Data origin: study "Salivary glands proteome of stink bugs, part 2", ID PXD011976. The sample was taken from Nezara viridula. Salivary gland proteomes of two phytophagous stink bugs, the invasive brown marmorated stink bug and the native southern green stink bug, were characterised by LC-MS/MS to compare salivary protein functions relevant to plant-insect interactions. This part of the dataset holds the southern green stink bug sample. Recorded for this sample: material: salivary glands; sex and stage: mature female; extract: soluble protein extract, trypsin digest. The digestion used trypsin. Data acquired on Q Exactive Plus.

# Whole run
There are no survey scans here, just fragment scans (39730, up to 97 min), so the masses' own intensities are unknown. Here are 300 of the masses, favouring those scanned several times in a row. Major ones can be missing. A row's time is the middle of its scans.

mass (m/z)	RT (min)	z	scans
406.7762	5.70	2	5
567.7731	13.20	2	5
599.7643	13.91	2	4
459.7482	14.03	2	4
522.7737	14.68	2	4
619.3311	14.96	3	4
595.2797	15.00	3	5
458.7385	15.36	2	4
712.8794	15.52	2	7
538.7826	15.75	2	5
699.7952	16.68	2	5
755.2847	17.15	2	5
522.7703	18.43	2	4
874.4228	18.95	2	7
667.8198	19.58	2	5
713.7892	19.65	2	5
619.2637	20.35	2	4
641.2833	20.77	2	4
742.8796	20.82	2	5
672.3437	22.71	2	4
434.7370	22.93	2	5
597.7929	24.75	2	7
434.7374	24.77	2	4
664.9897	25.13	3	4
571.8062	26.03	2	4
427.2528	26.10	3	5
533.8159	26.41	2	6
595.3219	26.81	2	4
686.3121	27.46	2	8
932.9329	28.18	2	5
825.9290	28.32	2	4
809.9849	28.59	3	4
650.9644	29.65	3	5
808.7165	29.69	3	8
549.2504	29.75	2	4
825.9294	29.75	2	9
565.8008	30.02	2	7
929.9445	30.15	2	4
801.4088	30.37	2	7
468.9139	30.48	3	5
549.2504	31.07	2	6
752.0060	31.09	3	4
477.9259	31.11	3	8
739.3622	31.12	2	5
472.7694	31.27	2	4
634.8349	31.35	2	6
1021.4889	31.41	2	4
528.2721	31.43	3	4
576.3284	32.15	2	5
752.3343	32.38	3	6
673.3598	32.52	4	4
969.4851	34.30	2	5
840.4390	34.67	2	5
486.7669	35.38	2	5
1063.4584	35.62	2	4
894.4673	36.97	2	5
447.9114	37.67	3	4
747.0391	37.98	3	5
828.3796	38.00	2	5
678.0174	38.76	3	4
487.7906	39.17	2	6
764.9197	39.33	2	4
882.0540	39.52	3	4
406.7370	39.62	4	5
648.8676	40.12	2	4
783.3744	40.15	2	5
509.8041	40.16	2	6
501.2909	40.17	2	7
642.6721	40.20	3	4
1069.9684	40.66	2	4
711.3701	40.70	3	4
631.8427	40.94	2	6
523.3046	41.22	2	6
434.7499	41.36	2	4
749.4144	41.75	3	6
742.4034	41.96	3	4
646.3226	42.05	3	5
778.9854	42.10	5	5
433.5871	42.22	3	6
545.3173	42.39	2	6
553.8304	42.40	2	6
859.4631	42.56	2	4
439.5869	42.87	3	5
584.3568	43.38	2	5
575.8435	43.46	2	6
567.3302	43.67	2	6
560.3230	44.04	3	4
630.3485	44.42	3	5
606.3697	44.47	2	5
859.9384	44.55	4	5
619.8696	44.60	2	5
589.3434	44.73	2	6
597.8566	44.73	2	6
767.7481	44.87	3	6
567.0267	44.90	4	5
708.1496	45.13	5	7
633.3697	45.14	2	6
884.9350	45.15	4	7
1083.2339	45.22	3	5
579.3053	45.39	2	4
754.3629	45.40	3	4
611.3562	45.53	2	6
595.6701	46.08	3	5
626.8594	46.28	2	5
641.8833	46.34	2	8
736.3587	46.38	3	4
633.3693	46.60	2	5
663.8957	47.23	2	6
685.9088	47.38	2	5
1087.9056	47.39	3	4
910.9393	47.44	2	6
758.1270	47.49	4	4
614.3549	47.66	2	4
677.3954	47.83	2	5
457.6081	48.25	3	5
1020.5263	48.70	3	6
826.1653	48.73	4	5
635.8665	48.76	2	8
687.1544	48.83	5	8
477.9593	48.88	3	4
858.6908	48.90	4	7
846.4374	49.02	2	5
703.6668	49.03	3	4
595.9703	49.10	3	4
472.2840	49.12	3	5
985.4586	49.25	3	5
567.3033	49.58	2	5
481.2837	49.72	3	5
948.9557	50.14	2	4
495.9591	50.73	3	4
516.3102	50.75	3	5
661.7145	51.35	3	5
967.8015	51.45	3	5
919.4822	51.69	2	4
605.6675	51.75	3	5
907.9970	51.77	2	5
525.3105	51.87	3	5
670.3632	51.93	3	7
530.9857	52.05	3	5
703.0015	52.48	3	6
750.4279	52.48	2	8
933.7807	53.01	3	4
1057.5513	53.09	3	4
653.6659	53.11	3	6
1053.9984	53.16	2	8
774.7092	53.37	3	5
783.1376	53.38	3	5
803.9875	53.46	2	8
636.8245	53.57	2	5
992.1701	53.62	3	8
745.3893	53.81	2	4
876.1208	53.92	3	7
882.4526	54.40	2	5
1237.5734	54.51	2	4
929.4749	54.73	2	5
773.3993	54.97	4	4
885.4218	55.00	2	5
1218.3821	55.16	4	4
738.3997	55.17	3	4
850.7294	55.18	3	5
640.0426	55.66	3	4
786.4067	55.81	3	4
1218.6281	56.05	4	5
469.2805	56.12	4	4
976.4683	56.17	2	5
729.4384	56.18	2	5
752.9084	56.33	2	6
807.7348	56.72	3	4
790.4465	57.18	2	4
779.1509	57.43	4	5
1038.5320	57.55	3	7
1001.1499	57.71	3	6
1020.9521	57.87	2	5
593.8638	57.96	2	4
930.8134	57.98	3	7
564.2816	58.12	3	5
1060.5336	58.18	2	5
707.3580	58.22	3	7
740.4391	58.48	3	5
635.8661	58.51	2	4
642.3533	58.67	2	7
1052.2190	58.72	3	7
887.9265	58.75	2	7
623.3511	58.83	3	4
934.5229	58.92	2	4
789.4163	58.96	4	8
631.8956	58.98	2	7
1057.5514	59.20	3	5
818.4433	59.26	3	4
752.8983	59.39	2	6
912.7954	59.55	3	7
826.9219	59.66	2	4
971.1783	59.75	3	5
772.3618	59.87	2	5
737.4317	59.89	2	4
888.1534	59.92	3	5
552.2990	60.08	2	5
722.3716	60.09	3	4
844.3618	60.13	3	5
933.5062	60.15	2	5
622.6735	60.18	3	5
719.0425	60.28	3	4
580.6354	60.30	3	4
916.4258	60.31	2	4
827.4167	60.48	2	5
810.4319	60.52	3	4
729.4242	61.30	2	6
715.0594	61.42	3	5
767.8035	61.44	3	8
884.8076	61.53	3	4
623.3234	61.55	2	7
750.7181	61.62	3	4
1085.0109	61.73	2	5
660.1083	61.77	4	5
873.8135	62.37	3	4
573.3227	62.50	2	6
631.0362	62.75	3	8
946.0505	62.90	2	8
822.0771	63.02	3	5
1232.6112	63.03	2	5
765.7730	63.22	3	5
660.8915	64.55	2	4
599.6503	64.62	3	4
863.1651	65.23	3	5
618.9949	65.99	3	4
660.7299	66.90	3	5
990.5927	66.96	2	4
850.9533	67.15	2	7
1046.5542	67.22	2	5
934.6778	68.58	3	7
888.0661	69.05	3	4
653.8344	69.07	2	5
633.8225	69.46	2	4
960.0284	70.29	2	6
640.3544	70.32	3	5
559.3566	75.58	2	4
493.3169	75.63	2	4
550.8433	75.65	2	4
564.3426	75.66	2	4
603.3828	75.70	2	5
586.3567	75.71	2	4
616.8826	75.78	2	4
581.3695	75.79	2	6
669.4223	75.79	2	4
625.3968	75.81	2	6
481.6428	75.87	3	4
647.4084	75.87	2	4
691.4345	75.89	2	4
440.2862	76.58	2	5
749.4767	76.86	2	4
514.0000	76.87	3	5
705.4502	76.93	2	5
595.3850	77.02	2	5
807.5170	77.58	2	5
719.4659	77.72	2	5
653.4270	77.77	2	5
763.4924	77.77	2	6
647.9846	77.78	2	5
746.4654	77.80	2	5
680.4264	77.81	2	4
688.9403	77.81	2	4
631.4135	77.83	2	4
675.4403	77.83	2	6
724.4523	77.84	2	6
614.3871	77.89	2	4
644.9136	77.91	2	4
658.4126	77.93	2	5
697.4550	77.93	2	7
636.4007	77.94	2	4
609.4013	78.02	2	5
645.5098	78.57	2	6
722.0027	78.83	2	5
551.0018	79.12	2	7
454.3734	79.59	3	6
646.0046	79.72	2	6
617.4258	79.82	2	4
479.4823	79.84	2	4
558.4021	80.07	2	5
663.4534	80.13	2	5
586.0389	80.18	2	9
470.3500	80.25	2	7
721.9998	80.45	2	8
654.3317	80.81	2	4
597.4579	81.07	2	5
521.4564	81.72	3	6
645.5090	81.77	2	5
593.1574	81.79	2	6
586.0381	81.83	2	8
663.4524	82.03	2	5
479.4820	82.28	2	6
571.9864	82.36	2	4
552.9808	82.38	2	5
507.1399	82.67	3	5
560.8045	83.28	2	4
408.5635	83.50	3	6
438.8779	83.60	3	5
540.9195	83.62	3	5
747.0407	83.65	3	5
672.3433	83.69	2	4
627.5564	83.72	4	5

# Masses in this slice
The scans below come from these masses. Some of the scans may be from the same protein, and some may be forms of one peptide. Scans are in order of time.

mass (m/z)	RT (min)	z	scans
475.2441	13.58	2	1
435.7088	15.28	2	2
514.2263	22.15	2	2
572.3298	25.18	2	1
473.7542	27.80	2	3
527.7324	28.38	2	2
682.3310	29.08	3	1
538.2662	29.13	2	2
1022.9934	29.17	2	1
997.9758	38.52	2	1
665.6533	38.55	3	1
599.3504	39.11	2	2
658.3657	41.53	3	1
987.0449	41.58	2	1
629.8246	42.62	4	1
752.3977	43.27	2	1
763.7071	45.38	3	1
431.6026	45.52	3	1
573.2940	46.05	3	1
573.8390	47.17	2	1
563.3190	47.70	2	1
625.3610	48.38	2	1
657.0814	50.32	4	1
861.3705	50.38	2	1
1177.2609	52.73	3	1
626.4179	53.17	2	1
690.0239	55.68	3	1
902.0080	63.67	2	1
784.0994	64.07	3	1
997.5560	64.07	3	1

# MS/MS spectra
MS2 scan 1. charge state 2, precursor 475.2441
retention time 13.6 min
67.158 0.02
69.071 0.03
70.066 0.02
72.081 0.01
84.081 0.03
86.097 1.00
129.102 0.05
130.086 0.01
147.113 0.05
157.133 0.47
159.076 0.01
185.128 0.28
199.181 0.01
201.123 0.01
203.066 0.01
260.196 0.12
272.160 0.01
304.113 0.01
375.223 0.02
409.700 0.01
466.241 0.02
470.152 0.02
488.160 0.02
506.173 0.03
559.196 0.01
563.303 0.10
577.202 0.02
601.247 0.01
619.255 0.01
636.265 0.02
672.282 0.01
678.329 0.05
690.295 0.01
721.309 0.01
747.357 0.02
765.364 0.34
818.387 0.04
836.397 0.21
Marked peaks:
147.113	y1+
260.196	y2+
375.223	y3+
563.303	y5+
678.329	y6+
765.364	y7+
836.397	y8+
185.128	b2+
272.160	b3+
690.295	b7+
129.102	y1-H2O+
130.086	y1-NH3+
747.357	y7-H2O+
818.387	y8-H2O+
409.700	y8-H2O++
672.282	b7-H2O+
157.133	a2+
466.241	p-H2O++
159.076	internal-AS
203.066	internal-SD
304.113	internal-DST
84.081	imm(K-NH3)
86.097	imm(L/I)
First choice: IASDSTDLK (99%)
Protein: Citrate synthase (NEZAVI_LOCUS5945, A0A9P0H5E6)

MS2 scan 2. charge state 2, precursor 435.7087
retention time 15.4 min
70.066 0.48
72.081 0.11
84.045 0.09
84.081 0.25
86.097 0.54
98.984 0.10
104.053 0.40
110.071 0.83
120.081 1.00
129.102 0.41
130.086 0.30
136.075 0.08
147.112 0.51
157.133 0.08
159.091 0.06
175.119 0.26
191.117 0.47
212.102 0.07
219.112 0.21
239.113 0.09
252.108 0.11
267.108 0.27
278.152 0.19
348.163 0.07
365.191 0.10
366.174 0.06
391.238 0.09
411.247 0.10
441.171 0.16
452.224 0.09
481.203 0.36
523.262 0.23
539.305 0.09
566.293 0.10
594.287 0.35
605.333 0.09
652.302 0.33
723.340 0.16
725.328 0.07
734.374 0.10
Marked peaks:
175.119	y1+
452.224	y3+
523.262	y4+
652.302	y5+
723.340	y6+
219.112	b2+
191.117	a2+
84.045	imm(E-H2O)
120.081	imm(F)
136.075	imm(Y)
First choice: FAEAYNR (99%)
Protein: Citrate synthase (NEZAVI_LOCUS5945, A0A9P0H5E6)
Apparently also in the isolation window: HEVDIMK (2+), giving y1+ 147.112, b2+ 267.108, y2+ 278.152, b3+ 366.174, y3+ 391.238, b4+ 481.203, b5+ 594.287, y5+ 605.333, b6+ 725.328, y6+ 734.374

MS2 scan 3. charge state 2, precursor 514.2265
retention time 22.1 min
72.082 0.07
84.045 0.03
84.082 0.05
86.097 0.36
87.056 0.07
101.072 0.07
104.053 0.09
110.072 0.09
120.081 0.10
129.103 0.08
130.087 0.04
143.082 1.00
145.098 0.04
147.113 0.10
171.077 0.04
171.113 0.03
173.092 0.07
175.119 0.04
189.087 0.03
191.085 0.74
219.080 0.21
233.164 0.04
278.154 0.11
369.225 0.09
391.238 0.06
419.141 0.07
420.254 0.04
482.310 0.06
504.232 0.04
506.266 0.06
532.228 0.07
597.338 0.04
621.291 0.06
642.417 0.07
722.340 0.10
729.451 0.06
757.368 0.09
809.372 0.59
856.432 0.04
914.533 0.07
Marked peaks:
147.113	y1+
278.154	y2+
391.238	y3+
506.266	y4+
621.291	y5+
722.340	y6+
809.372	y7+
219.080	b2+
129.103	y1-H2O+
130.087	y1-NH3+
191.085	a2+
171.077	internal-ST-H2O
189.087	internal-ST
419.141	internal-STDD
84.082	imm(K-NH3)
86.097	imm(L/I)
104.053	imm(M)
First choice: SMSTDDLMK (99%)
Protein: Citrate synthase (NEZAVI_LOCUS5945, A0A9P0H5E6)
Apparently also in the isolation window: TAVC[Carbamidomethyl]DIPPR (2+), giving b2+ 173.092, y1+ 175.119, y3+ 369.225, y4+ 482.310, y5+ 597.338, y6+ 757.368, y7+ 856.432

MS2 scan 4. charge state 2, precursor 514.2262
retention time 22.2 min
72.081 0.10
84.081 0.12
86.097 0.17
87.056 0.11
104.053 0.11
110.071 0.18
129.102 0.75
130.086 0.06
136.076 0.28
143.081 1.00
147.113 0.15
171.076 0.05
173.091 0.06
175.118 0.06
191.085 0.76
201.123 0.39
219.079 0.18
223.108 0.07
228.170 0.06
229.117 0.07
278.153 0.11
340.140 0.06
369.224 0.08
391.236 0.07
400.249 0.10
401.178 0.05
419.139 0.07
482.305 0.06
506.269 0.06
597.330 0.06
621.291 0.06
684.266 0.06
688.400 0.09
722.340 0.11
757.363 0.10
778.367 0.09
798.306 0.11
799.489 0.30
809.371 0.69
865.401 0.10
The same precursor as scan 3 and at about the same time. Shared peaks include scan 3's b2+, y1+, y2+, y3+, y4+, y5+, y6+ and y7+.
Marked peaks:
147.113	y1+
278.153	y2+
391.236	y3+
506.269	y4+
621.291	y5+
722.340	y6+
809.371	y7+
219.079	b2+
129.102	y1-H2O+
130.086	y1-NH3+
191.085	a2+
419.139	internal-STDD
84.081	imm(K-NH3)
86.097	imm(L/I)
104.053	imm(M)
First choice: SMSTDDLMK (99%)
Protein: Citrate synthase (NEZAVI_LOCUS5945, A0A9P0H5E6)

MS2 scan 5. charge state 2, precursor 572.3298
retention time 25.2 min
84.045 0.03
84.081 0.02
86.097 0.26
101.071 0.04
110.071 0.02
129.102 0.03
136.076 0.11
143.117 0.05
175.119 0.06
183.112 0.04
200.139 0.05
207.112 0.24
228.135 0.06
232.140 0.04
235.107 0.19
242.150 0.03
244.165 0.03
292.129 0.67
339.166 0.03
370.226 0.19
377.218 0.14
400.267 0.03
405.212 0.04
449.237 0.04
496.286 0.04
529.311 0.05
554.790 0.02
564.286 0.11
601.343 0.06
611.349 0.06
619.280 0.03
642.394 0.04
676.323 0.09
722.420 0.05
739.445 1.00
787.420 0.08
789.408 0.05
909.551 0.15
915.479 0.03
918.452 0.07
Marked peaks:
244.165	y2+
400.267	y3+
529.311	y4+
642.394	y5+
739.445	y6+
370.226	y6++
909.551	y8+
235.107	b2+
292.129	b3+
405.212	b4+
129.102	y1-H2O+
722.420	y6-NH3+
207.112	a2+
377.218	a4+
496.286	internal-PIER
84.045	imm(E-H2O)
84.081	imm(K-NH3)
86.097	imm(L/I)
136.076	imm(Y)
First choice: AYGLPIERPK (99%)
Protein: Citrate synthase (NEZAVI_LOCUS5945, A0A9P0H5E6)

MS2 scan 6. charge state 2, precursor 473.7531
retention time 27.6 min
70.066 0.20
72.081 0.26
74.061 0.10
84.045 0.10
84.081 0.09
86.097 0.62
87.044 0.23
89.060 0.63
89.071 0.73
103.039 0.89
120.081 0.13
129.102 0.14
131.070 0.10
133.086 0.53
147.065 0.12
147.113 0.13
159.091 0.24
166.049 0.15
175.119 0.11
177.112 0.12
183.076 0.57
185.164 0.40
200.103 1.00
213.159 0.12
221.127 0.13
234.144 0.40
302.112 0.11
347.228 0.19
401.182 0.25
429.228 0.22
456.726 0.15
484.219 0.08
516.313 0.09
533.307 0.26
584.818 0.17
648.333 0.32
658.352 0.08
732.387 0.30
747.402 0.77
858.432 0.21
Marked peaks:
147.113	y1+
234.144	y2+
347.228	y3+
533.307	y4+
648.333	y5+
747.402	y6+
200.103	b2+
129.102	y1-H2O+
858.432	y7-NH3+
429.228	y7-H2O++
183.076	b2-NH3+
302.112	internal-DW
401.182	internal-VDW
72.081	imm(V)
84.045	imm(Q-NH3)
84.081	imm(K-NH3)
86.097	imm(L/I)
159.091	imm(W)
First choice: AQVDWLSK (99%)
Protein: Citrate synthase (NEZAVI_LOCUS5945, A0A9P0H5E6)

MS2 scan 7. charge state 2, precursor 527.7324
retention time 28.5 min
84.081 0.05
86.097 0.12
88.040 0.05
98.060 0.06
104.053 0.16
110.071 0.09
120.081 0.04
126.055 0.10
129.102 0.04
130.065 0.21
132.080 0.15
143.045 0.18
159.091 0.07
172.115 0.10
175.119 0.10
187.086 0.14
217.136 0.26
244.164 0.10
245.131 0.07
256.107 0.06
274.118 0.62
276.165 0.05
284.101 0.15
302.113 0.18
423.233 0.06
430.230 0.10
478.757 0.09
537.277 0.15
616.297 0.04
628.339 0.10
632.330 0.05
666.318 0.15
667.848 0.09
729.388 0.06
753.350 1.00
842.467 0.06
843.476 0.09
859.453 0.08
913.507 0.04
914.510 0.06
Marked peaks:
175.119	y1+
276.165	y2+
423.233	y3+
537.277	y4+
666.318	y5+
753.350	y6+
302.113	b2+
284.101	b2-H2O+
88.040	a1+
274.118	a2+
120.081	imm(F)
159.091	imm(W)
First choice: DWSENFTR (99%)
Protein: Citrate synthase (NEZAVI_LOCUS5945, A0A9P0H5E6)
Apparently also in the isolation window: MLAPDHALTPENIR (3+), giving b2+ 245.131, y5+ 628.339, y6+ 729.388, y7+ 842.467, y8+ 913.507

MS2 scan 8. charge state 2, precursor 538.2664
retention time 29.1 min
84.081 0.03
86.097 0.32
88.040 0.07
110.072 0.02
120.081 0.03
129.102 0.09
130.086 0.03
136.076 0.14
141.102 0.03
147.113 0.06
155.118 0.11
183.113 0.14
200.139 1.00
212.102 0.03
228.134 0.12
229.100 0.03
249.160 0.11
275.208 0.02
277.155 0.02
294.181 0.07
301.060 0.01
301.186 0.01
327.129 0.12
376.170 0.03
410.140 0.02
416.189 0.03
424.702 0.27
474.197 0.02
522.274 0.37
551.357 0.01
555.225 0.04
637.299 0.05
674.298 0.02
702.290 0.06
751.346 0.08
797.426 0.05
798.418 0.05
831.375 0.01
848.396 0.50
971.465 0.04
Marked peaks:
147.113	y1+
294.181	y2+
522.274	y4+
637.299	y5+
751.346	y6+
848.396	y7+
424.702	y7++
228.134	b2+
129.102	y1-H2O+
130.086	y1-NH3+
277.155	y2-NH3+
831.375	y7-NH3+
416.189	y7-NH3++
200.139	a2+
212.102	internal-PN
229.100	internal-PM
327.129	internal-PND
376.170	internal-PMF
555.225	internal-PNDPM
702.290	internal-PNDPMF
84.081	imm(K-NH3)
86.097	imm(L/I)
88.040	imm(D)
120.081	imm(F)
First choice: NLPNDPMFK (99%)
Protein: Citrate synthase (NEZAVI_LOCUS5945, A0A9P0H5E6)

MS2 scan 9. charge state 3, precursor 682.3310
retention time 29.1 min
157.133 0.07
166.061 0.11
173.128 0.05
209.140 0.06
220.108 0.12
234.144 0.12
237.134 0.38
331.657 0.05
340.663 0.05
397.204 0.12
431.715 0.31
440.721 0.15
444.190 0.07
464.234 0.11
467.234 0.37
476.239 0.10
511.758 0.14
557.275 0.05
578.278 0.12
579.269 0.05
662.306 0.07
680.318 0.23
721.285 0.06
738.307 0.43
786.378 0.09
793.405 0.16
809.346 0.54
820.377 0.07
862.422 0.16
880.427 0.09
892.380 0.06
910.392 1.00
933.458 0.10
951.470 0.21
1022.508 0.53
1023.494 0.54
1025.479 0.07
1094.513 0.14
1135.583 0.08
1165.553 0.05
Marked peaks:
234.144	y2+
464.234	y4+
578.278	y5+
738.307	y6+
809.346	y7+
910.392	y8+
1094.513	y10+
1165.553	y11+
237.134	b2+
680.318	b6+
340.663	b6++
793.405	b7+
397.204	b7++
880.427	b8+
440.721	b8++
951.470	b9+
476.239	b9++
1022.508	b10+
511.758	b10++
1135.583	b11+
721.285	y6-NH3+
892.380	y8-H2O+
662.306	b6-H2O+
331.657	b6-H2O++
862.422	b8-H2O+
431.715	b8-H2O++
933.458	b9-H2O+
467.234	b9-H2O++
209.140	a2+
444.190	internal-PMSQ
557.275	internal-PMSQL
First choice: VHPMSQLSAAITAC[Carbamidomethyl]NTESK (99%)
Protein: Citrate synthase (NEZAVI_LOCUS5945, A0A9P0H5E6)

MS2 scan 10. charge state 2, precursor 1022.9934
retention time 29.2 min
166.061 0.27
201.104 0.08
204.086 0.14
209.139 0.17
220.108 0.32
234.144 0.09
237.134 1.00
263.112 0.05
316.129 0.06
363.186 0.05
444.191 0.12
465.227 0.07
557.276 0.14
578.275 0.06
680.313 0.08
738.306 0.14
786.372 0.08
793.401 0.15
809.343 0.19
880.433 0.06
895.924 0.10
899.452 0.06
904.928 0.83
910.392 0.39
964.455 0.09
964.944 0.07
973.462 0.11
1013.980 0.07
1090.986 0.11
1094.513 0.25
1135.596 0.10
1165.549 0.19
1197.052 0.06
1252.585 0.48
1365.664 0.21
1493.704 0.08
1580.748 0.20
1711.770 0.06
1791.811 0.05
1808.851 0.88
The same neutral mass as scan 9, at another charge and at about the same time. Recurring here: that scan's b11+, y2+, y5+, y6+, y7+, y8+, y10+ and y11+.
Marked peaks:
234.144	y2+
363.186	y3+
578.275	y5+
738.306	y6+
809.343	y7+
910.392	y8+
1094.513	y10+
1165.549	y11+
1252.585	y12+
1365.664	y13+
1580.748	y15+
1808.851	y17+
904.928	y17++
973.462	y18++
237.134	b2+
465.227	b4+
680.313	b6+
793.401	b7+
880.433	b8+
1135.596	b11+
1791.811	y17-NH3+
895.924	y17-H2O++
964.455	y18-H2O++
964.944	y18-NH3++
209.139	a2+
1013.980	p-H2O++
316.129	internal-PMS
444.191	internal-PMSQ
557.276	internal-PMSQL
First choice: VHPMSQLSAAITAC[Carbamidomethyl]NTESK (99%)
Protein: Citrate synthase (NEZAVI_LOCUS5945, A0A9P0H5E6)

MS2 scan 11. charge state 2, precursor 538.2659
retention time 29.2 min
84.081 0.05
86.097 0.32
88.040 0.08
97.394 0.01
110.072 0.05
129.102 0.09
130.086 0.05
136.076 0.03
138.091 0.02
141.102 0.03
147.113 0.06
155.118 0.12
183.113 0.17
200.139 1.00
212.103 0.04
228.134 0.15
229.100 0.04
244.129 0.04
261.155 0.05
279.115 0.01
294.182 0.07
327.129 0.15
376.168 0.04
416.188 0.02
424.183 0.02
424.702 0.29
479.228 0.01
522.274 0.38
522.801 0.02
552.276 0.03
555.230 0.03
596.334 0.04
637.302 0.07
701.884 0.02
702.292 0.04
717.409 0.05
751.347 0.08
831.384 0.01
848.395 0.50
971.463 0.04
The same precursor as scan 8 and at about the same time. Shared peaks include scan 8's b2+, y1+, y2+, y4+, y5+, y6+, y7+ and y7++.
Marked peaks:
147.113	y1+
294.182	y2+
522.274	y4+
637.302	y5+
751.347	y6+
848.395	y7+
424.702	y7++
228.134	b2+
129.102	y1-H2O+
130.086	y1-NH3+
416.188	y7-NH3++
200.139	a2+
212.103	internal-PN
229.100	internal-PM
279.115	internal-MF
327.129	internal-PND
376.168	internal-PMF
424.183	internal-PNDP
702.292	internal-PNDPMF
84.081	imm(K-NH3)
86.097	imm(L/I)
88.040	imm(D)
First choice: NLPNDPMFK (99%)
Protein: Citrate synthase (NEZAVI_LOCUS5945, A0A9P0H5E6)

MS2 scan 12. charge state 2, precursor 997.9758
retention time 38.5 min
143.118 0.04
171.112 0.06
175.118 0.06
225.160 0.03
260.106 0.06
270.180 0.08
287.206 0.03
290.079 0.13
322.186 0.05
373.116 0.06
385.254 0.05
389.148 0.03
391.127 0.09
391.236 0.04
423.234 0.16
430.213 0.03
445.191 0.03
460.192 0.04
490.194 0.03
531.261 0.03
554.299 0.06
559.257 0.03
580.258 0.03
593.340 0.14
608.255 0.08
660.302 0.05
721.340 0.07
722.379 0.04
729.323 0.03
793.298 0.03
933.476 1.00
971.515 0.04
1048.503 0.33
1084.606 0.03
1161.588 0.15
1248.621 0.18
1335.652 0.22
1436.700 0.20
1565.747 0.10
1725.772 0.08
Marked peaks:
175.118	y1+
322.186	y2+
423.234	y3+
593.340	y5+
722.379	y6+
933.476	y8+
1048.503	y9+
1161.588	y10+
1248.621	y11+
1335.652	y12+
1436.700	y13+
1565.747	y14+
1725.772	y15+
171.112	b2+
270.180	b3+
430.213	b4+
559.257	b5+
660.302	b6+
729.323	b7-H2O+
143.118	a2+
531.261	a5+
260.106	internal-VC[Carbamidomethyl]
290.079	internal-C[Carbamidomethyl]E
373.116	internal-C[Carbamidomethyl]ET-H2O
389.148	internal-VC[Carbamidomethyl]E
391.127	internal-C[Carbamidomethyl]ET
490.194	internal-VC[Carbamidomethyl]ET
First choice: GLVC[Carbamidomethyl]ETSSLDPNEGITFR (99%)
Protein: Citrate synthase (NEZAVI_LOCUS5945, A0A9P0H5E6)

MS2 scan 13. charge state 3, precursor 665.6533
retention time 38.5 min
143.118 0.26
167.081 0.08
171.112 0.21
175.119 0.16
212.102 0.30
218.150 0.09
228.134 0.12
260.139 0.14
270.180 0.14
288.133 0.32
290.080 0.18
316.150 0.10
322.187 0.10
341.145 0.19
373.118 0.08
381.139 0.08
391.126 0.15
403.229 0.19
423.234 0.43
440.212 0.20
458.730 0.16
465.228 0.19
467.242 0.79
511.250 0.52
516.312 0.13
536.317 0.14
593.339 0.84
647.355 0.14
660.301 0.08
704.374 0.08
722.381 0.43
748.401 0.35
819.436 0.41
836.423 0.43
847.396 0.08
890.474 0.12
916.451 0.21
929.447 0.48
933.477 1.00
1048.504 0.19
The same neutral mass as scan 12, at another charge and at about the same time. Shared peaks include scan 12's b6+, y1+, y2+, y3+, y5+, y6+, y8+ and y9+.
Marked peaks:
175.119	y1+
322.187	y2+
423.234	y3+
536.317	y4+
593.339	y5+
722.381	y6+
836.423	y7+
933.477	y8+
467.242	y8++
1048.504	y9+
171.112	b2+
270.180	b3+
660.301	b6+
704.374	y6-H2O+
916.451	y8-NH3+
458.730	y8-NH3++
143.118	a2+
212.102	internal-PN
290.080	internal-C[Carbamidomethyl]E
316.150	internal-SLD
341.145	internal-PNE
373.118	internal-C[Carbamidomethyl]ET-H2O
391.126	internal-C[Carbamidomethyl]ET
440.212	internal-LDPN
511.250	internal-PNEGI
First choice: GLVC[Carbamidomethyl]ETSSLDPNEGITFR (99%)
Protein: Citrate synthase (NEZAVI_LOCUS5945, A0A9P0H5E6)

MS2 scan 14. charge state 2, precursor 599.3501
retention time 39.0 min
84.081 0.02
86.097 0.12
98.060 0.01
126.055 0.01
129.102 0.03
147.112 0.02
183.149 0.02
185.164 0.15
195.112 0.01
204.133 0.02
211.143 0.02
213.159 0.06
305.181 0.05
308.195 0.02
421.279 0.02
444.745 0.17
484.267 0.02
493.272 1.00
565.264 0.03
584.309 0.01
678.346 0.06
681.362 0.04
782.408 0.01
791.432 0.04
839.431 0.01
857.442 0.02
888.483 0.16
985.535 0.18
Marked peaks:
147.112	y1+
204.133	y2+
305.181	y3+
565.264	y5+
678.346	y6+
791.432	y7+
888.483	y8+
444.745	y8++
985.535	y9+
493.272	y9++
213.159	b2+
129.102	y1-H2O+
484.267	y9-H2O++
185.164	a2+
183.149	internal-PI-CO
195.112	internal-PP
211.143	internal-PI
308.195	internal-PPI
421.279	internal-PPIL
584.309	internal-PILME
681.362	internal-PPILME
84.081	imm(K-NH3)
86.097	imm(L/I)
First choice: IVPPILMETGK (99%)
Protein: Citrate synthase (NEZAVI_LOCUS5945, A0A9P0H5E6)

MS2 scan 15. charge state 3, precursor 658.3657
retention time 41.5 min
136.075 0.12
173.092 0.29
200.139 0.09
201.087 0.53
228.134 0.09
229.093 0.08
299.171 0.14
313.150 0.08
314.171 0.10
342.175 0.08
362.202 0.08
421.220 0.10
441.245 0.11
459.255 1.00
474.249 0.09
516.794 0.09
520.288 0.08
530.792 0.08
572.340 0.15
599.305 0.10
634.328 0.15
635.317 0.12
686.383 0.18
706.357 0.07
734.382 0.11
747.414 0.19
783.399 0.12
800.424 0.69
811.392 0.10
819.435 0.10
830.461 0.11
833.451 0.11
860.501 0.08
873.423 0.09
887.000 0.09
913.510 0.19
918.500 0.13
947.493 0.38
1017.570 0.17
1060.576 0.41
Marked peaks:
362.202	y3+
459.255	y4+
572.340	y5+
686.383	y6+
800.424	y7+
913.510	y8+
830.461	y15++
887.000	y16++
201.087	b2+
314.171	b3+
635.317	b6+
734.382	b7+
833.451	b8+
947.493	b9+
474.249	b9++
1060.576	b10+
530.792	b10++
441.245	y4-H2O+
783.399	y7-NH3+
173.092	a2+
200.139	internal-NL-CO
228.134	internal-NL
229.093	internal-NN
313.150	internal-PSQ
342.175	internal-LNN
421.220	internal-PSHV
634.328	internal-PSHVVN
First choice: AELPSHVVNLLNNLPSQK (99%)
Protein: Citrate synthase (NEZAVI_LOCUS5945, A0A9P0H5E6)
Apparently also in the isolation window: NAIVVIDATPFR (2+), giving b3+ 299.171, y4+ 520.288, y7+ 819.435, y8+ 918.500, y9+ 1017.570

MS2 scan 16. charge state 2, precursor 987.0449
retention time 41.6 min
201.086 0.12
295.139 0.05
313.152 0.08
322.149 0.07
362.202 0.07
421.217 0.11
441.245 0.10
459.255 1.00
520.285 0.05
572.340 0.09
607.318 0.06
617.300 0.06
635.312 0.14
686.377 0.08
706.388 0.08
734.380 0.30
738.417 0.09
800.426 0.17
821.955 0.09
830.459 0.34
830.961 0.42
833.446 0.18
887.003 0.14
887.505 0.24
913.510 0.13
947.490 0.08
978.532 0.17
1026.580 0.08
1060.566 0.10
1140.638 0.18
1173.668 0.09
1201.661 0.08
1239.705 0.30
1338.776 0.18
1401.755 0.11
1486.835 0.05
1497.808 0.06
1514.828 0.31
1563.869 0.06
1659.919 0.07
The same neutral mass as scan 15, in a different charge state and at about the same time. The peaks in common include scan 15's y3+, y4+, y5+, y6+, y7+, y8+, y15++ and y16++.
Marked peaks:
362.202	y3+
459.255	y4+
572.340	y5+
686.377	y6+
800.426	y7+
913.510	y8+
1026.580	y9+
1140.638	y10+
1239.705	y11+
1338.776	y12+
738.417	y13++
1659.919	y15+
830.459	y15++
887.003	y16++
201.086	b2+
635.312	b6+
734.380	b7+
833.446	b8+
947.490	b9+
1060.566	b10+
1173.668	b11+
1401.755	b13+
1514.828	b14+
441.245	y4-H2O+
821.955	y15-NH3++
617.300	b6-H2O+
1497.808	b14-NH3+
607.318	a6+
706.388	a7+
1486.835	a14+
978.532	p-NH3++
295.139	internal-PSQ-H2O
313.152	internal-PSQ
322.149	internal-PSH
421.217	internal-PSHV
520.285	internal-PSHVV
830.961	y15++ isotope
887.505	y16++ isotope
First choice: AELPSHVVNLLNNLPSQK (99%)
Protein: Citrate synthase (NEZAVI_LOCUS5945, A0A9P0H5E6)

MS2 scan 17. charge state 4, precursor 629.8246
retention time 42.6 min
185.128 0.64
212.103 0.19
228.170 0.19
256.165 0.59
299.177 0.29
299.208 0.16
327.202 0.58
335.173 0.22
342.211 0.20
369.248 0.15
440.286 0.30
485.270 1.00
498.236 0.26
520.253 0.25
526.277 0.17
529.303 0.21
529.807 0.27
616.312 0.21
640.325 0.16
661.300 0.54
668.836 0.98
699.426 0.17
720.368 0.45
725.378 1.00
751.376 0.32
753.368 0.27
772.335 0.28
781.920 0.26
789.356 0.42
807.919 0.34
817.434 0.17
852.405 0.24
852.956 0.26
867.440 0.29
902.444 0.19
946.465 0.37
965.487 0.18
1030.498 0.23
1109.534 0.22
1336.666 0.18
Marked peaks:
335.173	y3+
498.236	y4+
661.300	y5+
789.356	y6+
902.444	y7+
946.465	y17++
228.170	b2+
342.211	b3+
751.376	b14++
807.919	b15++
772.335	y6-NH3+
1030.498	y18-H2O++
526.277	internal-KNPW
First choice: VKNPWPNVDAHSGVLLQYYGMK (90%)
Protein: Citrate synthase (NEZAVI_LOCUS5945, A0A9P0H5E6)

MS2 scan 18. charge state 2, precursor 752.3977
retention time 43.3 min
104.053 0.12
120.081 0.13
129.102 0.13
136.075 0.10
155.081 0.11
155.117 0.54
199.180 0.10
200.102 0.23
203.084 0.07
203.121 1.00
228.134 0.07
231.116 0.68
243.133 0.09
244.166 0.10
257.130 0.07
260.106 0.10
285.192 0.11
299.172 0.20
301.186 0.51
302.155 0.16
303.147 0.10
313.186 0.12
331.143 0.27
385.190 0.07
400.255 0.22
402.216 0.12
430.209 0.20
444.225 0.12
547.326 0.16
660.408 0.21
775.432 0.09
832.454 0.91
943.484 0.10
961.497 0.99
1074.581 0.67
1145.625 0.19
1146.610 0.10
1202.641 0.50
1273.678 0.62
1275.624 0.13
Marked peaks:
244.166	y2+
301.186	y3+
400.255	y4+
547.326	y5+
660.408	y6+
775.432	y7+
832.454	y8+
961.497	y9+
1074.581	y10+
1145.625	y11+
1202.641	y12+
1273.678	y13+
231.116	b2+
302.155	b3+
430.209	b5+
129.102	y1-H2O+
943.484	y9-H2O+
203.121	a2+
402.216	a5+
155.081	internal-GP
200.102	internal-AGA
203.084	internal-MA
243.133	internal-LE
260.106	internal-MAG
313.186	internal-AGAL
331.143	internal-MAGA
104.053	imm(M)
120.081	imm(F)
First choice: VMAGALEGDLFVGPK (99%)
Protein: Beta-centractin (NEZAVI_LOCUS8574, A0A9P0HBS6)

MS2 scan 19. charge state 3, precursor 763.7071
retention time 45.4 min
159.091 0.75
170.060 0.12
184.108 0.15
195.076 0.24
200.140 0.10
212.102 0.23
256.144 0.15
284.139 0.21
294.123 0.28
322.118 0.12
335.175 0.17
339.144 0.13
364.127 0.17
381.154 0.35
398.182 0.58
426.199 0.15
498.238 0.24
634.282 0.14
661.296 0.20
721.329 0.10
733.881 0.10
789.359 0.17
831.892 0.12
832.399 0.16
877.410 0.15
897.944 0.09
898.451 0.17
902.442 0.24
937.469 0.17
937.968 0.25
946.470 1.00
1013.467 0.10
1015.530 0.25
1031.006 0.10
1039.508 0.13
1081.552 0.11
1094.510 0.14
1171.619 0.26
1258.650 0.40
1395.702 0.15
Against scan 17, the neutral mass is about 227.17 Da lighter. The peaks in common include that scan's y3+, y4+, y5+, y6+, y7+ and y17++.
Marked peaks:
335.175	y3+
498.238	y4+
661.296	y5+
789.359	y6+
902.442	y7+
1015.530	y8+
1171.619	y10+
1258.650	y11+
1395.702	y12+
733.881	y13++
897.944	y16++
946.470	y17++
1039.508	y18++
212.102	b2+
398.182	b3+
937.469	y17-H2O++
1031.006	y18-NH3++
195.076	b2-NH3+
381.154	b3-NH3+
1013.467	b9-H2O+
184.108	a2+
256.144	internal-PW-CO
284.139	internal-PW
426.199	internal-PNVD
159.091	imm(W)
898.451	y16++ isotope
937.968	y17-H2O++ isotope
First choice: NPWPNVDAHSGVLLQYYGMK (99%)
Protein: Citrate synthase (NEZAVI_LOCUS5945, A0A9P0H5E6)

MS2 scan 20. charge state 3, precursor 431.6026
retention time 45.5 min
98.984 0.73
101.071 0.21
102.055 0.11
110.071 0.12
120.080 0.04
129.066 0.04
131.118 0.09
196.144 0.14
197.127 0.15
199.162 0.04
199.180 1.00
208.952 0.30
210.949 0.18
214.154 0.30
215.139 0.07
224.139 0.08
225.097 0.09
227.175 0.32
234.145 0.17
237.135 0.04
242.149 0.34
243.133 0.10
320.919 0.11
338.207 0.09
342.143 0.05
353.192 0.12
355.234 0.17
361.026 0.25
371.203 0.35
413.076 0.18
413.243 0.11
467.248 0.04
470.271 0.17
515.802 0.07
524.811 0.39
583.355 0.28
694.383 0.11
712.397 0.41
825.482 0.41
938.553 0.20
Marked peaks:
234.145	y2+
371.203	y3+
470.271	y4+
583.355	y5+
712.397	y6+
825.482	y7+
413.243	y7++
227.175	b2+
355.234	b3+
353.192	y3-H2O+
694.383	y6-H2O+
524.811	y9-H2O++
338.207	b3-NH3+
199.180	a2+
214.154	internal-LQ-CO
215.139	internal-LE-CO
225.097	internal-HS
237.135	internal-VH
242.149	internal-LQ
243.133	internal-LE
101.071	imm(Q)
102.055	imm(E)
110.071	imm(H)
First choice: LLQILELVHSK (99%)
Protein: HEAT repeat-containing protein 1 (NEZAVI_LOCUS5637, A0A9P0H440)

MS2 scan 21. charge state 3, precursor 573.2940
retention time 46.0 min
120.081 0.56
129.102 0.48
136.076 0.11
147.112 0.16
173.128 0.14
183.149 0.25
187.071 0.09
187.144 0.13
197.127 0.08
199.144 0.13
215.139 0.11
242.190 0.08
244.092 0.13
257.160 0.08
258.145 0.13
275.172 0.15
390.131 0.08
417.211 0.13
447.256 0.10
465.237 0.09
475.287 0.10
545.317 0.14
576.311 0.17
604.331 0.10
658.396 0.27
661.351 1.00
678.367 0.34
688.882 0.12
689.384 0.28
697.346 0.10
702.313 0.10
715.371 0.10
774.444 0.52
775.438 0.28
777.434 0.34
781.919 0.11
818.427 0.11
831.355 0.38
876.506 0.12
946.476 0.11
Marked peaks:
147.112	y1+
275.172	y2+
475.287	y4+
604.331	y5+
661.351	y6+
774.444	y7+
199.144	b2+
702.313	b6+
831.355	b7+
129.102	y1-H2O+
257.160	y2-H2O+
258.145	y2-NH3+
390.131	internal-EME
First choice: VVNEMEEILGESIQK (99%)
Protein: HEAT repeat-containing protein 1 (NEZAVI_LOCUS5637, A0A9P0H440)

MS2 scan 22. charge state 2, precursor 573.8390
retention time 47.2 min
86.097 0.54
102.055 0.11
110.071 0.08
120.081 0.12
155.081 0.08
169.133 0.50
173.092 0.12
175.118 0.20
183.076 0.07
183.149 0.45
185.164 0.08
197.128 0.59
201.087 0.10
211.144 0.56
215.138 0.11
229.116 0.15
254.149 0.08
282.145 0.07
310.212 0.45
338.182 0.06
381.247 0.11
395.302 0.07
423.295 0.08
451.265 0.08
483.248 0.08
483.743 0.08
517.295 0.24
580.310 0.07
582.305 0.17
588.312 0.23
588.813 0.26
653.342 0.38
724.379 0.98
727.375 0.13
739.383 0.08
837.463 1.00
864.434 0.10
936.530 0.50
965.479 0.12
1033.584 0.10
Marked peaks:
175.118	y1+
338.182	y2+
451.265	y3+
582.305	y4+
653.342	y5+
724.379	y6+
837.463	y7+
936.530	y8+
1033.584	y9+
517.295	y9++
211.144	b2+
310.212	b3+
423.295	b4+
183.149	a2+
395.302	a4+
169.133	internal-PV-CO
197.128	internal-PV
381.247	internal-PVIA
86.097	imm(L/I)
First choice: LPVIAAMIYR (99%)
Protein: Citrate synthase (NEZAVI_LOCUS5945, A0A9P0H5E6)
Apparently also in the isolation window: EAVELPLTHFELYR (3+), giving b2+ 201.087, y4+ 580.310, y5+ 727.375, y6+ 864.434, y7+ 965.479

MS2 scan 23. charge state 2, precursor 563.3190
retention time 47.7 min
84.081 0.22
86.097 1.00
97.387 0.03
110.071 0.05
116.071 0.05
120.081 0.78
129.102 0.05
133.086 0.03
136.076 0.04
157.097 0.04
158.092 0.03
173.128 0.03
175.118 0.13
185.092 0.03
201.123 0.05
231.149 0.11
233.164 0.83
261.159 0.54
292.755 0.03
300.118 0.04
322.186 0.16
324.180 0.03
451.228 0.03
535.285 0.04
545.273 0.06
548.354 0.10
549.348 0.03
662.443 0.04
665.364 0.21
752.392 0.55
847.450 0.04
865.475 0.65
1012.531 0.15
Marked peaks:
175.118	y1+
322.186	y2+
451.228	y3+
665.364	y5+
752.392	y6+
865.475	y7+
261.159	b2+
158.092	y1-NH3+
324.180	y5-H2O++
233.164	a2+
173.128	internal-LS-CO
201.123	internal-LS
86.097	imm(L/I)
120.081	imm(F)
First choice: LFLSTLEFR (99%)
Protein: HEAT repeat-containing protein 1 (NEZAVI_LOCUS5637, A0A9P0H440)

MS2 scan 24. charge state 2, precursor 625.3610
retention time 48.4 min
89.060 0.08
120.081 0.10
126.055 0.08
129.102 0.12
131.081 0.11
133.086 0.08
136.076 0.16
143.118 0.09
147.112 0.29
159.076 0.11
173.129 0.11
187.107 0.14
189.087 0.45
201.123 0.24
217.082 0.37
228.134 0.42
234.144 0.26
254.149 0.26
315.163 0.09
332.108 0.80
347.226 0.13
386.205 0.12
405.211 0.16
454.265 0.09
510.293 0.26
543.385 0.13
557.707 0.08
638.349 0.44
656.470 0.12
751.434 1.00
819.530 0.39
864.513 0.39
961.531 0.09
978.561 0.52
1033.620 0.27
Marked peaks:
147.112	y1+
234.144	y2+
347.226	y3+
510.293	y4+
638.349	y5+
751.434	y6+
864.513	y7+
978.561	y8+
159.076	b2+
386.205	b4+
129.102	y1-H2O+
961.531	y8-NH3+
254.149	b3-H2O+
131.081	a2+
173.129	internal-SL-CO
201.123	internal-SL
228.134	internal-LN
315.163	internal-SLN
405.211	internal-LQY
136.076	imm(Y)
First choice: ASLNLLQYISK (99%)
Protein: HEAT repeat-containing protein 1 (NEZAVI_LOCUS5637, A0A9P0H440)
Apparently also in the isolation window: SEDVYLALLVK (2+), giving b2+ 217.082, b3+ 332.108, y5+ 543.385, y6+ 656.470, y7+ 819.530, y9+ 1033.620

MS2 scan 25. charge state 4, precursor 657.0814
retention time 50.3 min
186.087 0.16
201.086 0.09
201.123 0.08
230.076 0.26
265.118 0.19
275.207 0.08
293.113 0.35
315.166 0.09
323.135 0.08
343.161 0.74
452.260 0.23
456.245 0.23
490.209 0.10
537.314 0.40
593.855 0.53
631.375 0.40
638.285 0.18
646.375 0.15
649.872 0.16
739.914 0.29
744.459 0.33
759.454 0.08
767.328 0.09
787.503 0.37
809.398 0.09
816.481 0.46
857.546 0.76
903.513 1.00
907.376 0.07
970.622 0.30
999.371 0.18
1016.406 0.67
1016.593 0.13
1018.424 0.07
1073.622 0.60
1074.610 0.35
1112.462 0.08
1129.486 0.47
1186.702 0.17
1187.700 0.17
Marked peaks:
275.207	y2+
646.375	y5+
759.454	y6+
816.481	y7+
903.513	y8+
452.260	y8++
1016.593	y9+
1073.622	y10+
537.314	y10++
1186.702	y11+
593.855	y11++
739.914	y13++
201.086	b2+
1016.406	b9-H2O+
1129.486	b10-H2O+
186.087	internal-AN
201.123	internal-LS
265.118	internal-YE-CO
293.113	internal-YE
315.166	internal-GLSG
1187.700	y11+ isotope
First choice: EAANFDRDDIYELGLSGLEELKK (90%)
Protein: HEAT repeat-containing protein 1 (NEZAVI_LOCUS5637, A0A9P0H440)

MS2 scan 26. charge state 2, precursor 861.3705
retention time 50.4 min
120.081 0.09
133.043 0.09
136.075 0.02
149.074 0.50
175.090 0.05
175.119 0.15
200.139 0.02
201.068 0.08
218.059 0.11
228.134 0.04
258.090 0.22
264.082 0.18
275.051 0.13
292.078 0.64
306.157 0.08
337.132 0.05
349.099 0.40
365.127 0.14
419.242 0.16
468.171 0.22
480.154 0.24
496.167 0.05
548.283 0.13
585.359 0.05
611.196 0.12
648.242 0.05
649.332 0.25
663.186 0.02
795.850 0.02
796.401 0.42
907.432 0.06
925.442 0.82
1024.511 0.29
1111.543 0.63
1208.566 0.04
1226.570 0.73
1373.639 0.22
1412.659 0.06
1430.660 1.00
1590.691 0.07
Marked peaks:
175.119	y1+
306.157	y2+
419.242	y3+
548.283	y4+
649.332	y5+
796.401	y6+
925.442	y7+
1024.511	y8+
1111.543	y9+
1226.570	y10+
1373.639	y11+
1430.660	y12+
1590.691	y13+
795.850	y13++
292.078	b2+
349.099	b3+
496.167	b4+
611.196	b5+
907.432	y7-H2O+
1208.566	y10-H2O+
1412.659	y12-H2O+
264.082	a2+
468.171	a4+
218.059	internal-C[Carbamidomethyl]G
365.127	internal-C[Carbamidomethyl]GF
480.154	internal-C[Carbamidomethyl]GFD
120.081	imm(F)
133.043	imm(C(cam))
First choice: MC[Carbamidomethyl]GFDSVEFTELMR (99%)
Protein: Citrate synthase (NEZAVI_LOCUS5945, A0A9P0H5E6)

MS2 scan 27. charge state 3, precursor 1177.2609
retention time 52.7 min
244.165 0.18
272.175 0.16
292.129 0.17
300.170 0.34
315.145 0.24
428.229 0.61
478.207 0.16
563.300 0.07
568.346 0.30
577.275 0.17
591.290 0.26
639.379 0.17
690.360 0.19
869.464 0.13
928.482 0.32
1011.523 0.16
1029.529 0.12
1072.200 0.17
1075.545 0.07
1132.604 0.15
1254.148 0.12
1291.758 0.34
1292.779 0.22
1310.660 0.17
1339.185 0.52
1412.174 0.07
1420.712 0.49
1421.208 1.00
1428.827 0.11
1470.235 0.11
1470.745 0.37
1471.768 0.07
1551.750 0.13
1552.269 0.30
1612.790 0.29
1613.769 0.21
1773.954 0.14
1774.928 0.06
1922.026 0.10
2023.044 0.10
Marked peaks:
244.165	y2+
568.346	y5+
639.379	y6+
869.464	y8+
1291.758	y12+
1428.827	y13+
1773.954	y16+
1011.523	y18++
1075.545	y19++
1310.660	y23++
1339.185	y24++
1420.712	y25++
1470.235	y26++
1551.750	y27++
300.170	b2+
428.229	b3+
591.290	b4+
690.360	b5+
1412.174	y25-NH3++
272.175	a2+
563.300	a4+
292.129	internal-QY
315.145	internal-WQ
478.207	internal-WQY
577.275	internal-WQYV
1421.208	y25++ isotope
1470.745	y26++ isotope
First choice: IWQYVYGNDQLQTFSEEHPVLLTEAPLNPK (99%)
Protein: Beta-centractin (NEZAVI_LOCUS8574, A0A9P0HBS6)

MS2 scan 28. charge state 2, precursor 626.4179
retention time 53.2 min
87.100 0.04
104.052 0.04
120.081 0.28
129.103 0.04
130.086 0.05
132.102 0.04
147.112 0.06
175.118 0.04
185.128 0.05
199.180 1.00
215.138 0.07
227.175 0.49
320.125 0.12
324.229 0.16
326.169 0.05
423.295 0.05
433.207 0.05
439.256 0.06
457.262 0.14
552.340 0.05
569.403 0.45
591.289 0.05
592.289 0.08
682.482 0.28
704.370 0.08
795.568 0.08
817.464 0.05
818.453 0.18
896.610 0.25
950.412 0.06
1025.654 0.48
Marked peaks:
147.112	y1+
569.403	y5+
682.482	y6+
795.568	y7+
896.610	y8+
1025.654	y9+
227.175	b2+
457.262	b4+
129.103	y1-H2O+
130.086	y1-NH3+
439.256	b4-H2O+
552.340	b5-H2O+
199.180	a2+
215.138	internal-TI
324.229	internal-IIP
423.295	internal-PILV
First choice: IIETIIPILVK (99%)
Protein: HEAT repeat-containing protein 1 (NEZAVI_LOCUS5637, A0A9P0H440)

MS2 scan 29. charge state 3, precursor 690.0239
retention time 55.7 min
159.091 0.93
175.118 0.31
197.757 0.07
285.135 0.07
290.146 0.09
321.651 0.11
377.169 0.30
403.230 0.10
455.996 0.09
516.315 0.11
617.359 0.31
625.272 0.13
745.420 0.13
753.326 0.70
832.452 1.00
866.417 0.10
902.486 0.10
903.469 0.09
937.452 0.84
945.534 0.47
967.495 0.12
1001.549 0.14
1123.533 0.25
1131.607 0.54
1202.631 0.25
Marked peaks:
175.118	y1+
290.146	y2+
403.230	y3+
516.315	y4+
617.359	y5+
745.420	y6+
832.452	y7+
945.534	y8+
1131.607	y9+
285.135	b2+
625.272	b5+
753.326	b6+
377.169	b6++
866.417	b7+
937.452	b8+
1123.533	b9+
159.091	imm(W)
First choice: HFEPNQLAWLSQTLLDR (99%)
Protein: HEAT repeat-containing protein 1 (NEZAVI_LOCUS5637, A0A9P0H440)

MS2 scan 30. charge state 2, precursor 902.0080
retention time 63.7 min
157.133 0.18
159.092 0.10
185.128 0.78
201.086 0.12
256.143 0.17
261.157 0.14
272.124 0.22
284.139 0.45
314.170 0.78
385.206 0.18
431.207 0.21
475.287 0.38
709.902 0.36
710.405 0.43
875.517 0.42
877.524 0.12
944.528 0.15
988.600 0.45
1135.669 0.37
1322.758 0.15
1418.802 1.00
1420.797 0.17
Marked peaks:
261.157	y2+
475.287	y4+
875.517	y8+
988.600	y9+
1135.669	y10+
1418.802	y12+
709.902	y12++
185.128	b2+
314.170	b3+
385.206	b4+
157.133	a2+
201.086	internal-AE
256.143	internal-PW-CO
272.124	internal-AEA
284.139	internal-PW
431.207	internal-PWF
159.092	imm(W)
710.405	y12++ isotope
First choice: IAEAPWFISSLITLNK (99%)
Protein: HEAT repeat-containing protein 1 (NEZAVI_LOCUS5637, A0A9P0H440)

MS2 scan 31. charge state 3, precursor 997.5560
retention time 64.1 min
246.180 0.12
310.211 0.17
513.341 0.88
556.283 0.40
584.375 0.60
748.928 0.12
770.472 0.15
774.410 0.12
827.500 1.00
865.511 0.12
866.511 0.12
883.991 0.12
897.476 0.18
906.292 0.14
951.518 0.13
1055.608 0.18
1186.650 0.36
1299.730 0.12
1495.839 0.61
Marked peaks:
246.180	y2+
513.341	y5+
584.375	y6+
770.472	y8+
827.500	y9+
1055.608	y11+
1186.650	y12+
1299.730	y13+
1495.839	y15+
865.511	b8+
310.211	internal-PVI
866.511	b8+ isotope
First choice: DLKPANILLDVDSTPVIMDLGSVAPAVVK (90%)
Protein: non-specific serine/threonine protein kinase (NEZAVI_LOCUS9409, A0A9P0MR77)

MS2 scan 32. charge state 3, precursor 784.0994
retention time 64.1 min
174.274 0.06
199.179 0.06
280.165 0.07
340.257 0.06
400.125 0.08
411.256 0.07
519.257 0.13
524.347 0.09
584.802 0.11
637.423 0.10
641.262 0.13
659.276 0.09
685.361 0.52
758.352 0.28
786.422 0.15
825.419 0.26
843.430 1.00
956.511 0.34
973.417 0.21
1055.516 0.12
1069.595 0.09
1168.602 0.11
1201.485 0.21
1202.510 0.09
Marked peaks:
685.361	y6+
843.430	y8+
956.511	y9+
1069.595	y10+
659.276	b5+
758.352	b6+
1055.516	b9+
1168.602	b10+
825.419	y8-H2O+
400.125	b3-H2O+
641.262	b5-H2O+
340.257	internal-LLI
411.256	internal-PSLL
524.347	internal-PSLLI
637.423	internal-PSLLIL
First choice: EQC[Carbamidomethyl]QIVPSLLILLGTPGENIR (90%)
Protein: HEAT repeat-containing protein 1 (NEZAVI_LOCUS5637, A0A9P0H440)

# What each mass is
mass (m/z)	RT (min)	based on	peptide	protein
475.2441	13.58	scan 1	IASDSTDLK	Citrate synthase (A0A9P0H5E6)
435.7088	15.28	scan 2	FAEAYNR	Citrate synthase (A0A9P0H5E6)
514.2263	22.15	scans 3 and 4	SMSTDDLMK	Citrate synthase (A0A9P0H5E6)
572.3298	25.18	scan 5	AYGLPIERPK	Citrate synthase (A0A9P0H5E6)
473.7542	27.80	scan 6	AQVDWLSK	Citrate synthase (A0A9P0H5E6)
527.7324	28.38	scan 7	DWSENFTR	Citrate synthase (A0A9P0H5E6)
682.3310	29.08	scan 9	VHPMSQLSAAITAC[Carbamidomethyl]NTESK	Citrate synthase (A0A9P0H5E6)
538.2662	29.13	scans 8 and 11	NLPNDPMFK	Citrate synthase (A0A9P0H5E6)
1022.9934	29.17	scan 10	VHPMSQLSAAITAC[Carbamidomethyl]NTESK	Citrate synthase (A0A9P0H5E6)
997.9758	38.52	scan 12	GLVC[Carbamidomethyl]ETSSLDPNEGITFR	Citrate synthase (A0A9P0H5E6)
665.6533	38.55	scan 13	GLVC[Carbamidomethyl]ETSSLDPNEGITFR	Citrate synthase (A0A9P0H5E6)
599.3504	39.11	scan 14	IVPPILMETGK	Citrate synthase (A0A9P0H5E6)
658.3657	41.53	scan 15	AELPSHVVNLLNNLPSQK	Citrate synthase (A0A9P0H5E6)
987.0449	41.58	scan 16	AELPSHVVNLLNNLPSQK	Citrate synthase (A0A9P0H5E6)
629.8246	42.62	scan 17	VKNPWPNVDAHSGVLLQYYGMK	Citrate synthase (A0A9P0H5E6)
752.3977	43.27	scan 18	VMAGALEGDLFVGPK	Beta-centractin (A0A9P0HBS6)
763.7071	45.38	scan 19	NPWPNVDAHSGVLLQYYGMK	Citrate synthase (A0A9P0H5E6)
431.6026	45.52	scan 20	LLQILELVHSK	HEAT repeat-containing protein 1 (A0A9P0H440)
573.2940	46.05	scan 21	VVNEMEEILGESIQK	HEAT repeat-containing protein 1 (A0A9P0H440)
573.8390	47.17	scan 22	LPVIAAMIYR	Citrate synthase (A0A9P0H5E6)
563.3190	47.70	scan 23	LFLSTLEFR	HEAT repeat-containing protein 1 (A0A9P0H440)
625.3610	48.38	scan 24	ASLNLLQYISK	HEAT repeat-containing protein 1 (A0A9P0H440)
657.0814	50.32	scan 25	EAANFDRDDIYELGLSGLEELKK	HEAT repeat-containing protein 1 (A0A9P0H440)
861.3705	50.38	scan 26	MC[Carbamidomethyl]GFDSVEFTELMR	Citrate synthase (A0A9P0H5E6)
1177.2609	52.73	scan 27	IWQYVYGNDQLQTFSEEHPVLLTEAPLNPK	Beta-centractin (A0A9P0HBS6)
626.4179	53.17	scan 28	IIETIIPILVK	HEAT repeat-containing protein 1 (A0A9P0H440)
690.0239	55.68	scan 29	HFEPNQLAWLSQTLLDR	HEAT repeat-containing protein 1 (A0A9P0H440)
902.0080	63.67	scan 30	IAEAPWFISSLITLNK	HEAT repeat-containing protein 1 (A0A9P0H440)
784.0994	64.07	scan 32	EQC[Carbamidomethyl]QIVPSLLILLGTPGENIR	HEAT repeat-containing protein 1 (A0A9P0H440)
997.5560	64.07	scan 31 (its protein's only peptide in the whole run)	DLKPANILLDVDSTPVIMDLGSVAPAVVK	non-specific serine/threonine protein kinase (A0A9P0MR77) (rests on one peptide)

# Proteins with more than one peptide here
- Scans 1, 2, 3, 4, 5, 6, 7, 8, 9, 10, 11, 12, 13, 14, 15, 16, 17, 19, 22 and 26: 15 peptides of Citrate synthase (NEZAVI_LOCUS5945, A0A9P0H5E6). These scans cover residues 78-86, 129-146, 185-192, 198-241, 263-272, 289-310, 421-429, 437-469 and 495-513 of its 519 residues.
- Scans 18 and 27: 2 peptides of Beta-centractin (NEZAVI_LOCUS8574, A0A9P0HBS6). These scans cover residues 47-61 and 89-118 of its 376 residues.
- Scans 20, 21, 23, 24, 25, 28, 29, 30 and 32: 9 peptides of HEAT repeat-containing protein 1 (NEZAVI_LOCUS5637, A0A9P0H440). These scans cover residues 36-58, 321-336, 473-489, 812-832, 922-932, 1243-1253, 1352-1362, 1759-1767 and 2017-2031 of its 2033 residues.